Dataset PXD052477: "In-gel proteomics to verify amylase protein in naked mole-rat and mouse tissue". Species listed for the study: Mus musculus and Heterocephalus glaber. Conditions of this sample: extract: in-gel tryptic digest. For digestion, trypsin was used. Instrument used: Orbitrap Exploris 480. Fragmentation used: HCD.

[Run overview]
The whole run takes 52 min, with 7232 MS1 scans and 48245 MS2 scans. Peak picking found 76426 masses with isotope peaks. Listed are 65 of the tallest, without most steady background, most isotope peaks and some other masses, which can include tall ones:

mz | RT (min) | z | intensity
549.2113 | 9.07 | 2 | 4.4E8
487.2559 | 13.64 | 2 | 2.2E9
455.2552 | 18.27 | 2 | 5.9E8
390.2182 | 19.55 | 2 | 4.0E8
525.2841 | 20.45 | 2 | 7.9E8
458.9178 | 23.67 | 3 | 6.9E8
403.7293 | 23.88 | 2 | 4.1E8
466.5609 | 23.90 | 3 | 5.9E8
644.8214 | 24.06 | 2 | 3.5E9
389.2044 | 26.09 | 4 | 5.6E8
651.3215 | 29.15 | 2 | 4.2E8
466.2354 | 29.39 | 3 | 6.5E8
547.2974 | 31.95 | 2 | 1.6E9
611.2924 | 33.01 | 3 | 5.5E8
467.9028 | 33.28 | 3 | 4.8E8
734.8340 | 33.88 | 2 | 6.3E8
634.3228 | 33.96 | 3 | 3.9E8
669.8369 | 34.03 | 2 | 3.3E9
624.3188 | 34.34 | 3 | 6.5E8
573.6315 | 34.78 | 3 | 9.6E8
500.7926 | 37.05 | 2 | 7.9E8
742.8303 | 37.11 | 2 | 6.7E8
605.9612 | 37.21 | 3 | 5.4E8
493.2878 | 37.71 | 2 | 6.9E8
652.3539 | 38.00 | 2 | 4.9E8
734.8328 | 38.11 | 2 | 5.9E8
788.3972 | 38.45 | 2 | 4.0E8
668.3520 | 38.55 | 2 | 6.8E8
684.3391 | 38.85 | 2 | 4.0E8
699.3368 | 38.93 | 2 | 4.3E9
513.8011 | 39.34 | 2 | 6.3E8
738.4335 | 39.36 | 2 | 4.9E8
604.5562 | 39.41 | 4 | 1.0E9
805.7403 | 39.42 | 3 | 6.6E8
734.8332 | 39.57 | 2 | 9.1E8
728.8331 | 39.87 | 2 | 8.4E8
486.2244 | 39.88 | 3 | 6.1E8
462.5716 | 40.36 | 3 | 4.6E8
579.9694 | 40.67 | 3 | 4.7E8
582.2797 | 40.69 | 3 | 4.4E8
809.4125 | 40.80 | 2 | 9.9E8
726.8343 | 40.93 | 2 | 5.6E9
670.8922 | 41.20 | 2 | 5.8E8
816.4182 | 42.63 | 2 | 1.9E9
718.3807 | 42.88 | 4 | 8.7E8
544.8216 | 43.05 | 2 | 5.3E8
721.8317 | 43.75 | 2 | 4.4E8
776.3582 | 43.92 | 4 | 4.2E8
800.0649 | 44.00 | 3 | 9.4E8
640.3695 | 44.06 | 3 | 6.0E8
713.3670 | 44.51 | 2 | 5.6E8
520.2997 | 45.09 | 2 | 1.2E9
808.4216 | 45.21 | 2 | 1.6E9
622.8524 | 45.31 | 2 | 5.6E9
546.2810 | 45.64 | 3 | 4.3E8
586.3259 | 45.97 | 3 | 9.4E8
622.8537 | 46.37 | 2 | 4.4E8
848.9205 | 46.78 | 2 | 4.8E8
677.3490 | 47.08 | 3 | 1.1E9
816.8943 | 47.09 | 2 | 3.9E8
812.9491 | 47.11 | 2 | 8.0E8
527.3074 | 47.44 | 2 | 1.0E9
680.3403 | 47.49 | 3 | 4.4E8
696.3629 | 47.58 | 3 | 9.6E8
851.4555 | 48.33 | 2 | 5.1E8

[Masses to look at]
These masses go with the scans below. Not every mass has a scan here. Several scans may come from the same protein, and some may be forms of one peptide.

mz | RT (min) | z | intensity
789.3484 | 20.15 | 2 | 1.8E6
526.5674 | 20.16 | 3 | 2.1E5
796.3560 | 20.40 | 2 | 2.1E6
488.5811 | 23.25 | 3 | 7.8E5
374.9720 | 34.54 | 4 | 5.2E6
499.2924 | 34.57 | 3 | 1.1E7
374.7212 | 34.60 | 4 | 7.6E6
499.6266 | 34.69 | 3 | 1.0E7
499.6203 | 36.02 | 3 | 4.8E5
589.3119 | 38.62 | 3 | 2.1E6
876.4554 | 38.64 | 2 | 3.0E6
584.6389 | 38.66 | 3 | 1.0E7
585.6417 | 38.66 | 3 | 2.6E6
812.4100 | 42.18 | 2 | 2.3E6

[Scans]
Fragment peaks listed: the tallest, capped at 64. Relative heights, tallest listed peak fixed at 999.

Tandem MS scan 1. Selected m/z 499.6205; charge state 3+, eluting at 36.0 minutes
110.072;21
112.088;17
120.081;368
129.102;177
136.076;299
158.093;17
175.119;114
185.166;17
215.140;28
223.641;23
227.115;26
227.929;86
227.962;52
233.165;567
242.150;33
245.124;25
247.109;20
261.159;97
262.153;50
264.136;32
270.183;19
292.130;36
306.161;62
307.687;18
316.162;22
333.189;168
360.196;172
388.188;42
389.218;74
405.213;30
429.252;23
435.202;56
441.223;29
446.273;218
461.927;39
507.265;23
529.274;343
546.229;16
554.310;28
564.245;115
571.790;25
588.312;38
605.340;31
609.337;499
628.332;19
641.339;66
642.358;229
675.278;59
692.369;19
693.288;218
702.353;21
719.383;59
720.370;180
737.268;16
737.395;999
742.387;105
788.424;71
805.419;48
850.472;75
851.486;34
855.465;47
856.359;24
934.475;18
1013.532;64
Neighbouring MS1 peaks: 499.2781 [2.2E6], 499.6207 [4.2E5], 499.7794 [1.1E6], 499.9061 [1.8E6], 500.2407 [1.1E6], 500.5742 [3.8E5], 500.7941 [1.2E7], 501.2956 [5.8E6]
Peak identities: 175.119 y1 | 441.223 y3 | 554.310 y4 | 641.339 y5 | 742.387 y6 | 855.465 y7 | 1013.532 y9 | 507.265 y9 2+ | 571.790 y10 2+ | 628.332 y11 2+ | 158.093 y1-NH3 | 110.072 H immonium | 112.088 R-NH3 immonium
First choice: IKIESALTSLHQ[Deamidated]R
Certainty: 0.90
Alternatives: n/a

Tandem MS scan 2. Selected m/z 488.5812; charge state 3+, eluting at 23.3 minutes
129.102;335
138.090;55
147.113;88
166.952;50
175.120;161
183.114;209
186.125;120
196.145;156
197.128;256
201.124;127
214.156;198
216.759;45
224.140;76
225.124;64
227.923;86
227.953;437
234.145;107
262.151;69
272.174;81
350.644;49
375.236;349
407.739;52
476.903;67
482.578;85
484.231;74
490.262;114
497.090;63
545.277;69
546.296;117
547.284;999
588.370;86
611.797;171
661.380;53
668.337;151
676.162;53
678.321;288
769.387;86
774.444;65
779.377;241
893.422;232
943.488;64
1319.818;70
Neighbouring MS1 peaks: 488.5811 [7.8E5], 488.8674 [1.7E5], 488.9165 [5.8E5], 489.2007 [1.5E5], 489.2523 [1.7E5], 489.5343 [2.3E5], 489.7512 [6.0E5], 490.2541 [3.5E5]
Peak identities: 175.120 y1 | 262.151 y2 | 375.236 y3 | 490.262 y4 | 547.284 y5 | 678.321 y6 | 779.377 y7 | 893.422 y8 | 611.797 y12 2+ | 668.337 y13 2+ | 224.140 b2-H2O | 225.124 b2-NH3 | 769.387 b8-NH3 | 214.156 a2 | 482.578 precursor-H2O 3+ | 183.114 int LS-H2O | 186.125 int GK | 201.124 int LS
First choice: QLGSGKNTMGDLSR
Certainty: 0.99
Alternatives: n/a

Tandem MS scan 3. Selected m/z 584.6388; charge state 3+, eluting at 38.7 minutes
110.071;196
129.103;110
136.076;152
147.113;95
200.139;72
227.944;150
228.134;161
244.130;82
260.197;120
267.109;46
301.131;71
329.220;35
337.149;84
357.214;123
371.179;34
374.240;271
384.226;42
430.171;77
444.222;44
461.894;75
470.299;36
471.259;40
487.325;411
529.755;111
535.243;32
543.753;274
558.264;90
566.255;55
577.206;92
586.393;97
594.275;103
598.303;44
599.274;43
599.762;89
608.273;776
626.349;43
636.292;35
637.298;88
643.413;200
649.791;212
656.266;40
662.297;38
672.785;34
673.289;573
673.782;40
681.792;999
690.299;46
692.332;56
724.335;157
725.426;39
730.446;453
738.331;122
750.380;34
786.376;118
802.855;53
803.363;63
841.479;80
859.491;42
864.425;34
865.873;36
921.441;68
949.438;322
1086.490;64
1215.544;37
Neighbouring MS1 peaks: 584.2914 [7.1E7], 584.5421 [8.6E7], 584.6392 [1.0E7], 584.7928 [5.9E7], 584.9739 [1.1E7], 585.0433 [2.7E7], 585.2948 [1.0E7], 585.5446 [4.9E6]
Peak identities: 147.113 y1 | 566.255 y5 | 637.298 y6 | 750.380 y7 | 864.425 y8 | 626.349 b6 | 725.426 b7 | 129.103 y1-H2O | 200.139 y2-H2O | 136.076 Y immonium
First choice: KLTPGEVYNLATC[Carbamidomethyl]SAK
Certainty: 0.90
Alternatives: n/a
Apparently also in the isolation window: TREGNDLYHEM[Oxidation]IESGVINLK, 4+, precursor 584.29. Ions: 260.197 y2 | 374.240 y3 | 444.222 b4 | 487.325 y4 | 558.264 b5 | 586.393 y5 | 643.413 y6 | 673.289 b6 | 730.446 y7 | 786.376 b7 | 859.491 y8 | 949.438 b8 | 1086.490 b9 | 1215.544 b10

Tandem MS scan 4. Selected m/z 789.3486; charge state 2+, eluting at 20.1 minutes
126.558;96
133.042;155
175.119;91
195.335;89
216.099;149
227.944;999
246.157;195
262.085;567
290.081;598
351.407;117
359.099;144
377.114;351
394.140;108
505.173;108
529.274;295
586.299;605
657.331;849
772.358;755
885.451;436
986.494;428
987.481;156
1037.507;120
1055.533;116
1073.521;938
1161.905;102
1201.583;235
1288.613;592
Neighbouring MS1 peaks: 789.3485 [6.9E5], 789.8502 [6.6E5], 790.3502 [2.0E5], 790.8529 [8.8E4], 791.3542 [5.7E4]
Peak identities: 175.119 y1 | 246.157 y2 | 529.274 y5 | 586.299 y6 | 657.331 y7 | 772.358 y8 | 885.451 y9 | 986.494 y10 | 1073.521 y11 | 1201.583 y12 | 1288.613 y13 | 290.081 b2 | 377.114 b3 | 505.173 b4 | 359.099 b3-H2O | 133.042 a1 | 262.085 a2 | 216.099 int SQ
First choice: C[Carbamidomethyl]ESQSTLDAGPGEAR
Certainty: 0.99
Alternatives: n/a

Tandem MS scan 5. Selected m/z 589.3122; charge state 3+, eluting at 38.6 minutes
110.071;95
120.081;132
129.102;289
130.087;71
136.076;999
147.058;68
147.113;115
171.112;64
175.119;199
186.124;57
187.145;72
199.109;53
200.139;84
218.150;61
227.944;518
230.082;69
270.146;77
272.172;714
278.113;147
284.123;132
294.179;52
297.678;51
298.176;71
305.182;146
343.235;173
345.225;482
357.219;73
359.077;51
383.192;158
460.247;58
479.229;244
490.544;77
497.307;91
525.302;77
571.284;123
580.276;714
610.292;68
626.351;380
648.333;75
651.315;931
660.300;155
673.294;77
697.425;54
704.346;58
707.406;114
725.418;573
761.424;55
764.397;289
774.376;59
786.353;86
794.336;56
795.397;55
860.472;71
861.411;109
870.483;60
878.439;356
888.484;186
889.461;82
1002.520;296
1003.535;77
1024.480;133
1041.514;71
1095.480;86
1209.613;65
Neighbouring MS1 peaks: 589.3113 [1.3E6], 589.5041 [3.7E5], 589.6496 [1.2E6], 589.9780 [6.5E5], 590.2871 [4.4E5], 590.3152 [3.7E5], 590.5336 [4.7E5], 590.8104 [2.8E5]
Against scan 3, this peptide measures about 14.02 Da heavier. Recurring here: scan 3's b6, b7 and y1. Shifted by that mass: that scan's y5 to 580.276, y6 to 651.315, y7 to 764.397, y8 to 878.439.
Peak identities: 147.113 y1 | 218.150 y2 | 305.182 y3 | 479.229 y4 | 580.276 y5 | 651.315 y6 | 764.397 y7 | 878.439 y8 | 1041.514 y9 | 343.235 b3 | 497.307 b5 | 626.351 b6 | 725.418 b7 | 888.484 b8 | 1002.520 b9 | 129.102 y1-H2O | 130.087 y1-NH3 | 200.139 y2-H2O | 861.411 y8-NH3 | 1024.480 y9-NH3 | 707.406 b7-H2O | 697.425 a7 | 171.112 int TP-CO | 199.109 int TP | 278.113 int YN | 284.123 int PGE | 383.192 int PGEV | 660.300 int PGEVYN | 136.076 Y immonium
First choice: KLTPGEVYNLATC[Propionamide]SAK
Certainty: 0.90
Alternatives: n/a

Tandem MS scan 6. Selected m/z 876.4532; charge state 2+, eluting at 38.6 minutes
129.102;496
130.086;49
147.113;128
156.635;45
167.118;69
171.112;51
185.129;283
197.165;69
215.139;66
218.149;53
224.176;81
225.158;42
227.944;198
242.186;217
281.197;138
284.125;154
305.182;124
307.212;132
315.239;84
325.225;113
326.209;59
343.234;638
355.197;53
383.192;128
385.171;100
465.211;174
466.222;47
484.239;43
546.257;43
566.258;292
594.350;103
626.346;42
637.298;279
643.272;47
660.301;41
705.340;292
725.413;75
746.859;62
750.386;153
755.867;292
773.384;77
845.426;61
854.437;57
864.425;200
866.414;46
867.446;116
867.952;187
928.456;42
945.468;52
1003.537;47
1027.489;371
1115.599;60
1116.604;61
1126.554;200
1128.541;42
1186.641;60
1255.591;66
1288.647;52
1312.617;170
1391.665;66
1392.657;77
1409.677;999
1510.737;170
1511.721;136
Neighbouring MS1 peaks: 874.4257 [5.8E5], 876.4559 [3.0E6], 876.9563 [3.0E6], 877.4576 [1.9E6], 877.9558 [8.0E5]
Same neutral mass as scan 3, at another charge and at about the same time. Shared peaks include scan 3's b6, b7, y1, y5, y6, y7 and y8.
Peak identities: 147.113 y1 | 218.149 y2 | 305.182 y3 | 465.211 y4 | 566.258 y5 | 637.298 y6 | 750.386 y7 | 864.425 y8 | 1027.489 y9 | 1126.554 y10 | 1255.591 y11 | 1312.617 y12 | 1409.677 y13 | 705.340 y13 2+ | 1510.737 y14 | 755.867 y14 2+ | 242.186 b2 | 343.234 b3 | 626.346 b6 | 725.413 b7 | 1115.599 b10 | 1186.641 b11 | 129.102 y1-H2O | 130.086 y1-NH3 | 1391.665 y13-H2O | 1392.657 y13-NH3 | 746.859 y14-H2O 2+ | 224.176 b2-H2O | 225.158 b2-NH3 | 325.225 b3-H2O | 326.209 b3-NH3 | 315.239 a3 | 867.446 precursor-H2O 2+ | 867.952 precursor-NH3 2+ | 185.129 int LA | 215.139 int LT | 284.125 int PGE | 383.192 int PGEV | 385.171 int TPGE | 546.257 int PGEVY | 660.301 int PGEVYN | 1116.604 b10 iso1
First choice: KLTPGEVYNLATC[Carbamidomethyl]SAK
Certainty: 0.99
Alternatives: n/a

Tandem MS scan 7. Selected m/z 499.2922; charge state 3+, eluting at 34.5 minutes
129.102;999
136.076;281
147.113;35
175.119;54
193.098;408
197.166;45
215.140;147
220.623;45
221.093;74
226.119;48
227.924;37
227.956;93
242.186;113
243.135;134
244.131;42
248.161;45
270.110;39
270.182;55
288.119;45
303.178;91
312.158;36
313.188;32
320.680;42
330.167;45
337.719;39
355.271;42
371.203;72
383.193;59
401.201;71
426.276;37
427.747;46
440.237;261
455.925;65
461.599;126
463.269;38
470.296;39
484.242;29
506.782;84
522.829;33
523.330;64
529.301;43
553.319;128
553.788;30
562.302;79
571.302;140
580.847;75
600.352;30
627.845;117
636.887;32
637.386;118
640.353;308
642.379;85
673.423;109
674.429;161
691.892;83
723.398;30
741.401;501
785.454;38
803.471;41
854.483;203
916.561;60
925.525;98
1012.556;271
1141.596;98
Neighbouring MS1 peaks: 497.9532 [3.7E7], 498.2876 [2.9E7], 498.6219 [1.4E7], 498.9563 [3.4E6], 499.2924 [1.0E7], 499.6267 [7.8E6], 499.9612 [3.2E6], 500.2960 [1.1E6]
Relative to scan 1, the neutral mass is about 0.98 Da lighter. Shared peaks include that scan's y1. Shifted by that mass: scan 1's y3 to 440.237, y4 to 553.319, y5 to 640.353, y6 to 741.401, y7 to 854.483.
Peak identities: 175.119 y1 | 303.178 y2 | 440.237 y3 | 220.623 y3 2+ | 553.319 y4 | 640.353 y5 | 320.680 y5 2+ | 741.401 y6 | 371.203 y6 2+ | 854.483 y7 | 427.747 y7 2+ | 925.525 y8 | 463.269 y8 2+ | 1012.556 y9 | 506.782 y9 2+ | 1141.596 y10 | 571.302 y10 2+ | 627.845 y11 2+ | 691.892 y12 2+ | 461.599 y12 3+ | 242.186 b2 | 355.271 b3 | 642.379 b6 | 562.302 y10-H2O 2+ | 215.140 int LT | 243.135 int IE | 270.110 int ESA-H2O | 288.119 int ESA | 312.158 int IES-H2O | 330.167 int IES | 401.201 int IESA
First choice: IKIESALTSLHQR
Certainty: 0.99
Alternatives: n/a

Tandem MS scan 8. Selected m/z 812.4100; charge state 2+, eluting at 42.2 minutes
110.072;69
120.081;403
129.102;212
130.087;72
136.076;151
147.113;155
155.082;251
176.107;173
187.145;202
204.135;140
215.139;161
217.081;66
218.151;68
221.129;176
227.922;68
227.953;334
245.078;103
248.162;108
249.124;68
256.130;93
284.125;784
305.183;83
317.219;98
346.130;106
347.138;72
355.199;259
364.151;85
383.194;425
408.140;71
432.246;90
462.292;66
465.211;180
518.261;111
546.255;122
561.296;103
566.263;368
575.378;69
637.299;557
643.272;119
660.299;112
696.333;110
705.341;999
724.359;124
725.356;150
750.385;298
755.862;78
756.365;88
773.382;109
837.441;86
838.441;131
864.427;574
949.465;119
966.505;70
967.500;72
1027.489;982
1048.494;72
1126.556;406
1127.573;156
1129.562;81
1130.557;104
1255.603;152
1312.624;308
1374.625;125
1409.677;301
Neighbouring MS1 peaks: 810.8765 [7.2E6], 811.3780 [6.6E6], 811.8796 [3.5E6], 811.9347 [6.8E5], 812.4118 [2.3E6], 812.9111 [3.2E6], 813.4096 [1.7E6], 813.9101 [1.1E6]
Against scan 6, the neutral mass is about 128.09 Da lighter. Recurring here: that scan's y8, y9, y10, y11, y12, y13, y13 2+ and y14 2+.
Peak identities: 147.113 y1 | 218.151 y2 | 305.183 y3 | 465.211 y4 | 566.263 y5 | 637.299 y6 | 750.385 y7 | 864.427 y8 | 1027.489 y9 | 1126.556 y10 | 1255.603 y11 | 1312.624 y12 | 1409.677 y13 | 705.341 y13 2+ | 755.862 y14 2+ | 215.139 b2 | 129.102 y1-H2O | 130.087 y1-NH3 | 696.333 y13-H2O 2+ | 187.145 a2 | 155.082 int PG | 256.130 int TPG | 284.125 int PGE | 383.194 int PGEV | 546.255 int PGEVY | 660.299 int PGEVYN | 136.076 Y immonium | 756.365 y14 2+ iso1
First choice: LTPGEVYNLATC[Carbamidomethyl]SAK
Certainty: 0.99
Alternatives: n/a
Apparently also in the isolation window: FTDEYQLYEDIGK, 2+, precursor 810.88. Ions: 204.135 y2 | 249.124 b2 | 317.219 y3 | 364.151 b3 | 432.246 y4 | 837.441 y7

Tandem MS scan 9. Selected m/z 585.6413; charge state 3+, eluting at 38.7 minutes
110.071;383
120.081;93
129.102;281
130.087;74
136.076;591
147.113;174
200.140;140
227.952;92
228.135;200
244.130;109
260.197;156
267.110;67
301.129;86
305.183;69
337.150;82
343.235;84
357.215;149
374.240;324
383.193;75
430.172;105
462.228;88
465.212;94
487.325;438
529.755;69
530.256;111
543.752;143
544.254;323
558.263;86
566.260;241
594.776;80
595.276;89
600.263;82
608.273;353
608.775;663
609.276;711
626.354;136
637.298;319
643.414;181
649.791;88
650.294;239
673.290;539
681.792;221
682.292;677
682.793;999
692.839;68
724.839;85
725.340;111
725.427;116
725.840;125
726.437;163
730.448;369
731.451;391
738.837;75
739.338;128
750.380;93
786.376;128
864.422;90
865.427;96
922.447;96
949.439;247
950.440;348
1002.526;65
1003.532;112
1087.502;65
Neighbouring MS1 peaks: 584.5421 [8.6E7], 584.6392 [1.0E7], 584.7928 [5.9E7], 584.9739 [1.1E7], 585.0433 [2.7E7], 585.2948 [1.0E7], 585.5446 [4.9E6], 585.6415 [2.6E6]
Peak identities: 147.113 y1 | 305.183 y3 | 465.212 y4 | 566.260 y5 | 637.298 y6 | 750.380 y7 | 864.422 y8 | 343.235 b3 | 626.354 b6 | 725.427 b7 | 1002.526 b9 | 129.102 y1-H2O | 130.087 y1-NH3 | 200.140 y2-H2O | 136.076 Y immonium | 726.437 b7 iso1 | 865.427 y8 iso1 | 1003.532 b9 iso1
First choice: KLTPGEVYNLATC[Carbamidomethyl]SAK as its M+3 isotope
Certainty: 0.99
Alternatives: n/a

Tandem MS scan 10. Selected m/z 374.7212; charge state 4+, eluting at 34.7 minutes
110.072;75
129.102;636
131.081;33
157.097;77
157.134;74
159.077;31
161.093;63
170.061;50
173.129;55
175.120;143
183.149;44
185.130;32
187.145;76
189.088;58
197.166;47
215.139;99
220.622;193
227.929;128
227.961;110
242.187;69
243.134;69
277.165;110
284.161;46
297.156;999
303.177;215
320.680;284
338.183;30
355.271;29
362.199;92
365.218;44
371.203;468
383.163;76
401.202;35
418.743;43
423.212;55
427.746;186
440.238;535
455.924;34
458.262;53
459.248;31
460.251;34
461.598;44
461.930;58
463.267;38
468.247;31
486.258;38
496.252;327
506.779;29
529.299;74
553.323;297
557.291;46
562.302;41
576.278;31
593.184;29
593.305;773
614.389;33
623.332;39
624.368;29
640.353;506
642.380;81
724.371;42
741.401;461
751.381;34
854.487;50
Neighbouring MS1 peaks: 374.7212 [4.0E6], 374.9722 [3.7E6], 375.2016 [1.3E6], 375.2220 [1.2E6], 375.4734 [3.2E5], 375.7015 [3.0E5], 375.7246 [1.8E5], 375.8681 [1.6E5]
The same neutral mass as scan 7, in a different charge state and at about the same time. Shared peaks include that scan's y5 2+, y6, y6 2+, y7, y7 2+, y8 2+, y9 2+ and y12 3+.
Peak identities: 175.120 y1 | 303.177 y2 | 440.238 y3 | 220.622 y3 2+ | 553.323 y4 | 277.165 y4 2+ | 640.353 y5 | 320.680 y5 2+ | 741.401 y6 | 371.203 y6 2+ | 854.487 y7 | 427.746 y7 2+ | 463.267 y8 2+ | 506.779 y9 2+ | 461.598 y12 3+ | 242.187 b2 | 355.271 b3 | 642.380 b6 | 423.212 y3-NH3 | 623.332 y5-NH3 | 724.371 y6-NH3 | 362.199 y6-H2O 2+ | 418.743 y7-H2O 2+ | 562.302 y10-H2O 2+ | 624.368 b6-H2O | 614.389 a6 | 131.081 int SA-CO | 157.134 int AL-CO | 159.077 int SA | 161.093 int TS-CO | 185.130 int AL | 187.145 int LT-CO | 189.088 int TS | 215.139 int LT | 243.134 int IE | 338.183 int SLH | 401.202 int IESA | 458.262 int KIES | 110.072 H immonium | 461.930 y12 3+ iso1
First choice: IKIESALTSLHQR
Certainty: 0.99
Alternatives: n/a

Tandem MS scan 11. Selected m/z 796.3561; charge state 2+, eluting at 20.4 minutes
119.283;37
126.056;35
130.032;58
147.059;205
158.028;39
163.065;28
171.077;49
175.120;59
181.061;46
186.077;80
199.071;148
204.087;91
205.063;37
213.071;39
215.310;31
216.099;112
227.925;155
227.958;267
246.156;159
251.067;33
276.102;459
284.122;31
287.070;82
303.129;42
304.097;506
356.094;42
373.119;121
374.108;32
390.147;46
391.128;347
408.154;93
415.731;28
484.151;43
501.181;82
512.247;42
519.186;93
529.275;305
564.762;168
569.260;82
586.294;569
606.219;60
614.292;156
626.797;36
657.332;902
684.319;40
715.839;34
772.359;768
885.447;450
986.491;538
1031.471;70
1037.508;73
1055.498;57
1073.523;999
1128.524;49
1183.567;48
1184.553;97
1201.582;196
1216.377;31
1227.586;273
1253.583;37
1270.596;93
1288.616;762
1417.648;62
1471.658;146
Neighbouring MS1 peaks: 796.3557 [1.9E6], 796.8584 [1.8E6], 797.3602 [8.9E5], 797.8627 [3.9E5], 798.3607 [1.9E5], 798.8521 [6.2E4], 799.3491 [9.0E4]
Against scan 4, the neutral mass is about 14.01 Da heavier. The peaks in common include scan 4's y6, y7, y8, y9, y10, y11, y12 and y13. Shifted by that mass: scan 4's b2 to 304.097, b3 to 391.128, b4 to 519.186.
Peak identities: 175.120 y1 | 246.156 y2 | 529.275 y5 | 586.294 y6 | 657.332 y7 | 772.359 y8 | 885.447 y9 | 986.491 y10 | 1073.523 y11 | 1201.582 y12 | 1288.616 y13 | 1417.648 y14 | 304.097 b2 | 391.128 b3 | 519.186 b4 | 606.219 b5 | 512.247 y5-NH3 | 1183.567 y12-H2O | 1184.553 y12-NH3 | 1270.596 y13-H2O | 373.119 b3-H2O | 501.181 b4-H2O | 147.059 a1 | 276.102 a2 | 216.099 int SQ | 303.129 int SQS
First choice: C[Propionamide]ESQSTLDAGPGEAR
Certainty: 0.90
Alternatives: n/a

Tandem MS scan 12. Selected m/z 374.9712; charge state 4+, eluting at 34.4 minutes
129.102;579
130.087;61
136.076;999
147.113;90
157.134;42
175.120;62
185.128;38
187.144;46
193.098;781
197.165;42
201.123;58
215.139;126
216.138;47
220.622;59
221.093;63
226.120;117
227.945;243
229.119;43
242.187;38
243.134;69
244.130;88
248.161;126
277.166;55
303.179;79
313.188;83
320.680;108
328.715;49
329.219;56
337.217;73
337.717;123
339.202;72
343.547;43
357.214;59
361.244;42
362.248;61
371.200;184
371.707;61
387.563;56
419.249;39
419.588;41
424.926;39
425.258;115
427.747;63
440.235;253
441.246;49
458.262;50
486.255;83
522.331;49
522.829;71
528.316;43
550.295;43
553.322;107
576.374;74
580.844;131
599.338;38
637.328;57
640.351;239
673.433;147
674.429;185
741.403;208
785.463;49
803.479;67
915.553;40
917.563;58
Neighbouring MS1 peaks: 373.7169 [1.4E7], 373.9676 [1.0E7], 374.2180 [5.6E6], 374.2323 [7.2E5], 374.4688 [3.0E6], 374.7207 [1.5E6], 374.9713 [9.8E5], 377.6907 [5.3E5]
Peak identities: 175.120 y1 | 303.179 y2 | 440.235 y3 | 220.622 y3 2+ | 553.322 y4 | 277.166 y4 2+ | 640.351 y5 | 320.680 y5 2+ | 741.403 y6 | 371.200 y6 2+ | 427.747 y7 2+ | 242.187 b2 | 458.262 int KIES
First choice: IKIESALTSLHQR as its M+1 isotope
Certainty: 0.99
Alternatives: n/a

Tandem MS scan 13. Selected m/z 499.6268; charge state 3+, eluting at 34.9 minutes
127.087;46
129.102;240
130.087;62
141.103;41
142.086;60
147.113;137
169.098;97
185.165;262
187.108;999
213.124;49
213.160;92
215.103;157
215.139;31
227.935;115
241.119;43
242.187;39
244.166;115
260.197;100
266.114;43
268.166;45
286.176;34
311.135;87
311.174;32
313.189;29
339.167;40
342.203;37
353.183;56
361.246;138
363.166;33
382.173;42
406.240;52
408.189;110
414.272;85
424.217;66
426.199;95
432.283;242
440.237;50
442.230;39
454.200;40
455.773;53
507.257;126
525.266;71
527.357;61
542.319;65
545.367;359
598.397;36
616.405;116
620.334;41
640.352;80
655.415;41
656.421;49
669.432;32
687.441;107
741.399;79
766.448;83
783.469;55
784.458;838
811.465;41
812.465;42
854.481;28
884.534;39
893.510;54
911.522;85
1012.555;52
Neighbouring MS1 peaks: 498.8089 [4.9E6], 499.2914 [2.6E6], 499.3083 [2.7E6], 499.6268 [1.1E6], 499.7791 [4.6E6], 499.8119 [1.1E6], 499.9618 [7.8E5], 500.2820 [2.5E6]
Peak identities: 440.237 y3 | 640.352 y5 | 741.399 y6 | 854.481 y7 | 1012.555 y9 | 242.187 b2 | 286.176 b5 2+
First choice: IKIESALTSLHQR as its M+1 isotope
Certainty: 0.80
Alternatives: n/a

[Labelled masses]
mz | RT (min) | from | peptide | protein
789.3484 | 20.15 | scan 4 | C[Carbamidomethyl]ESQSTLDAGPGEAR | Neuronal pentraxin-1 (G5BJ53)
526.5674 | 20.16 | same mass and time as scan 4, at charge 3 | C[Carbamidomethyl]ESQSTLDAGPGEAR | Neuronal pentraxin-1 (G5BJ53)
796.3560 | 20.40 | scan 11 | C[Propionamide]ESQSTLDAGPGEAR | Neuronal pentraxin-1 (G5BJ53)
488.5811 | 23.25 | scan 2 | QLGSGKNTMGDLSR | Neuronal pentraxin-1 (G5BJ53)
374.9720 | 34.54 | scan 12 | IKIESALTSLHQR as its M+1 isotope | Neuronal pentraxin-1 (G5BJ53)
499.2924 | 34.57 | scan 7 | IKIESALTSLHQR | Neuronal pentraxin-1 (G5BJ53)
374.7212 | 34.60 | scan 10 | IKIESALTSLHQR | Neuronal pentraxin-1 (G5BJ53)
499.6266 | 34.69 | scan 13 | IKIESALTSLHQR as its M+1 isotope (uncertain) | Neuronal pentraxin-1 (G5BJ53), if the peptide is right
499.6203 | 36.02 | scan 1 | IKIESALTSLHQ[Deamidated]R | Neuronal pentraxin-1 (G5BJ53)
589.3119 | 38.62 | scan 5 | KLTPGEVYNLATC[Propionamide]SAK | Neuronal pentraxin-1 (G5BJ53)
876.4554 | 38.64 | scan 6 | KLTPGEVYNLATC[Carbamidomethyl]SAK | Neuronal pentraxin-1 (G5BJ53)
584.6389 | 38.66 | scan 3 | KLTPGEVYNLATC[Carbamidomethyl]SAK | Neuronal pentraxin-1 (G5BJ53)
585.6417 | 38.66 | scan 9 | KLTPGEVYNLATC[Carbamidomethyl]SAK as its M+3 isotope | Neuronal pentraxin-1 (G5BJ53)
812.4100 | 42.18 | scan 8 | LTPGEVYNLATC[Carbamidomethyl]SAK | Neuronal pentraxin-1 (G5BJ53)

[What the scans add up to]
- Scans 1, 2, 3, 4, 5, 6, 7, 8, 9, 10, 11 and 12: 5 peptides of Neuronal pentraxin-1 (GW7_04068, G5BJ53, Heterocephalus glaber). These scans cover residues 212-226, 233-246, 322-334 and 508-523 of its 555 residues. Scan 13 may belong here too.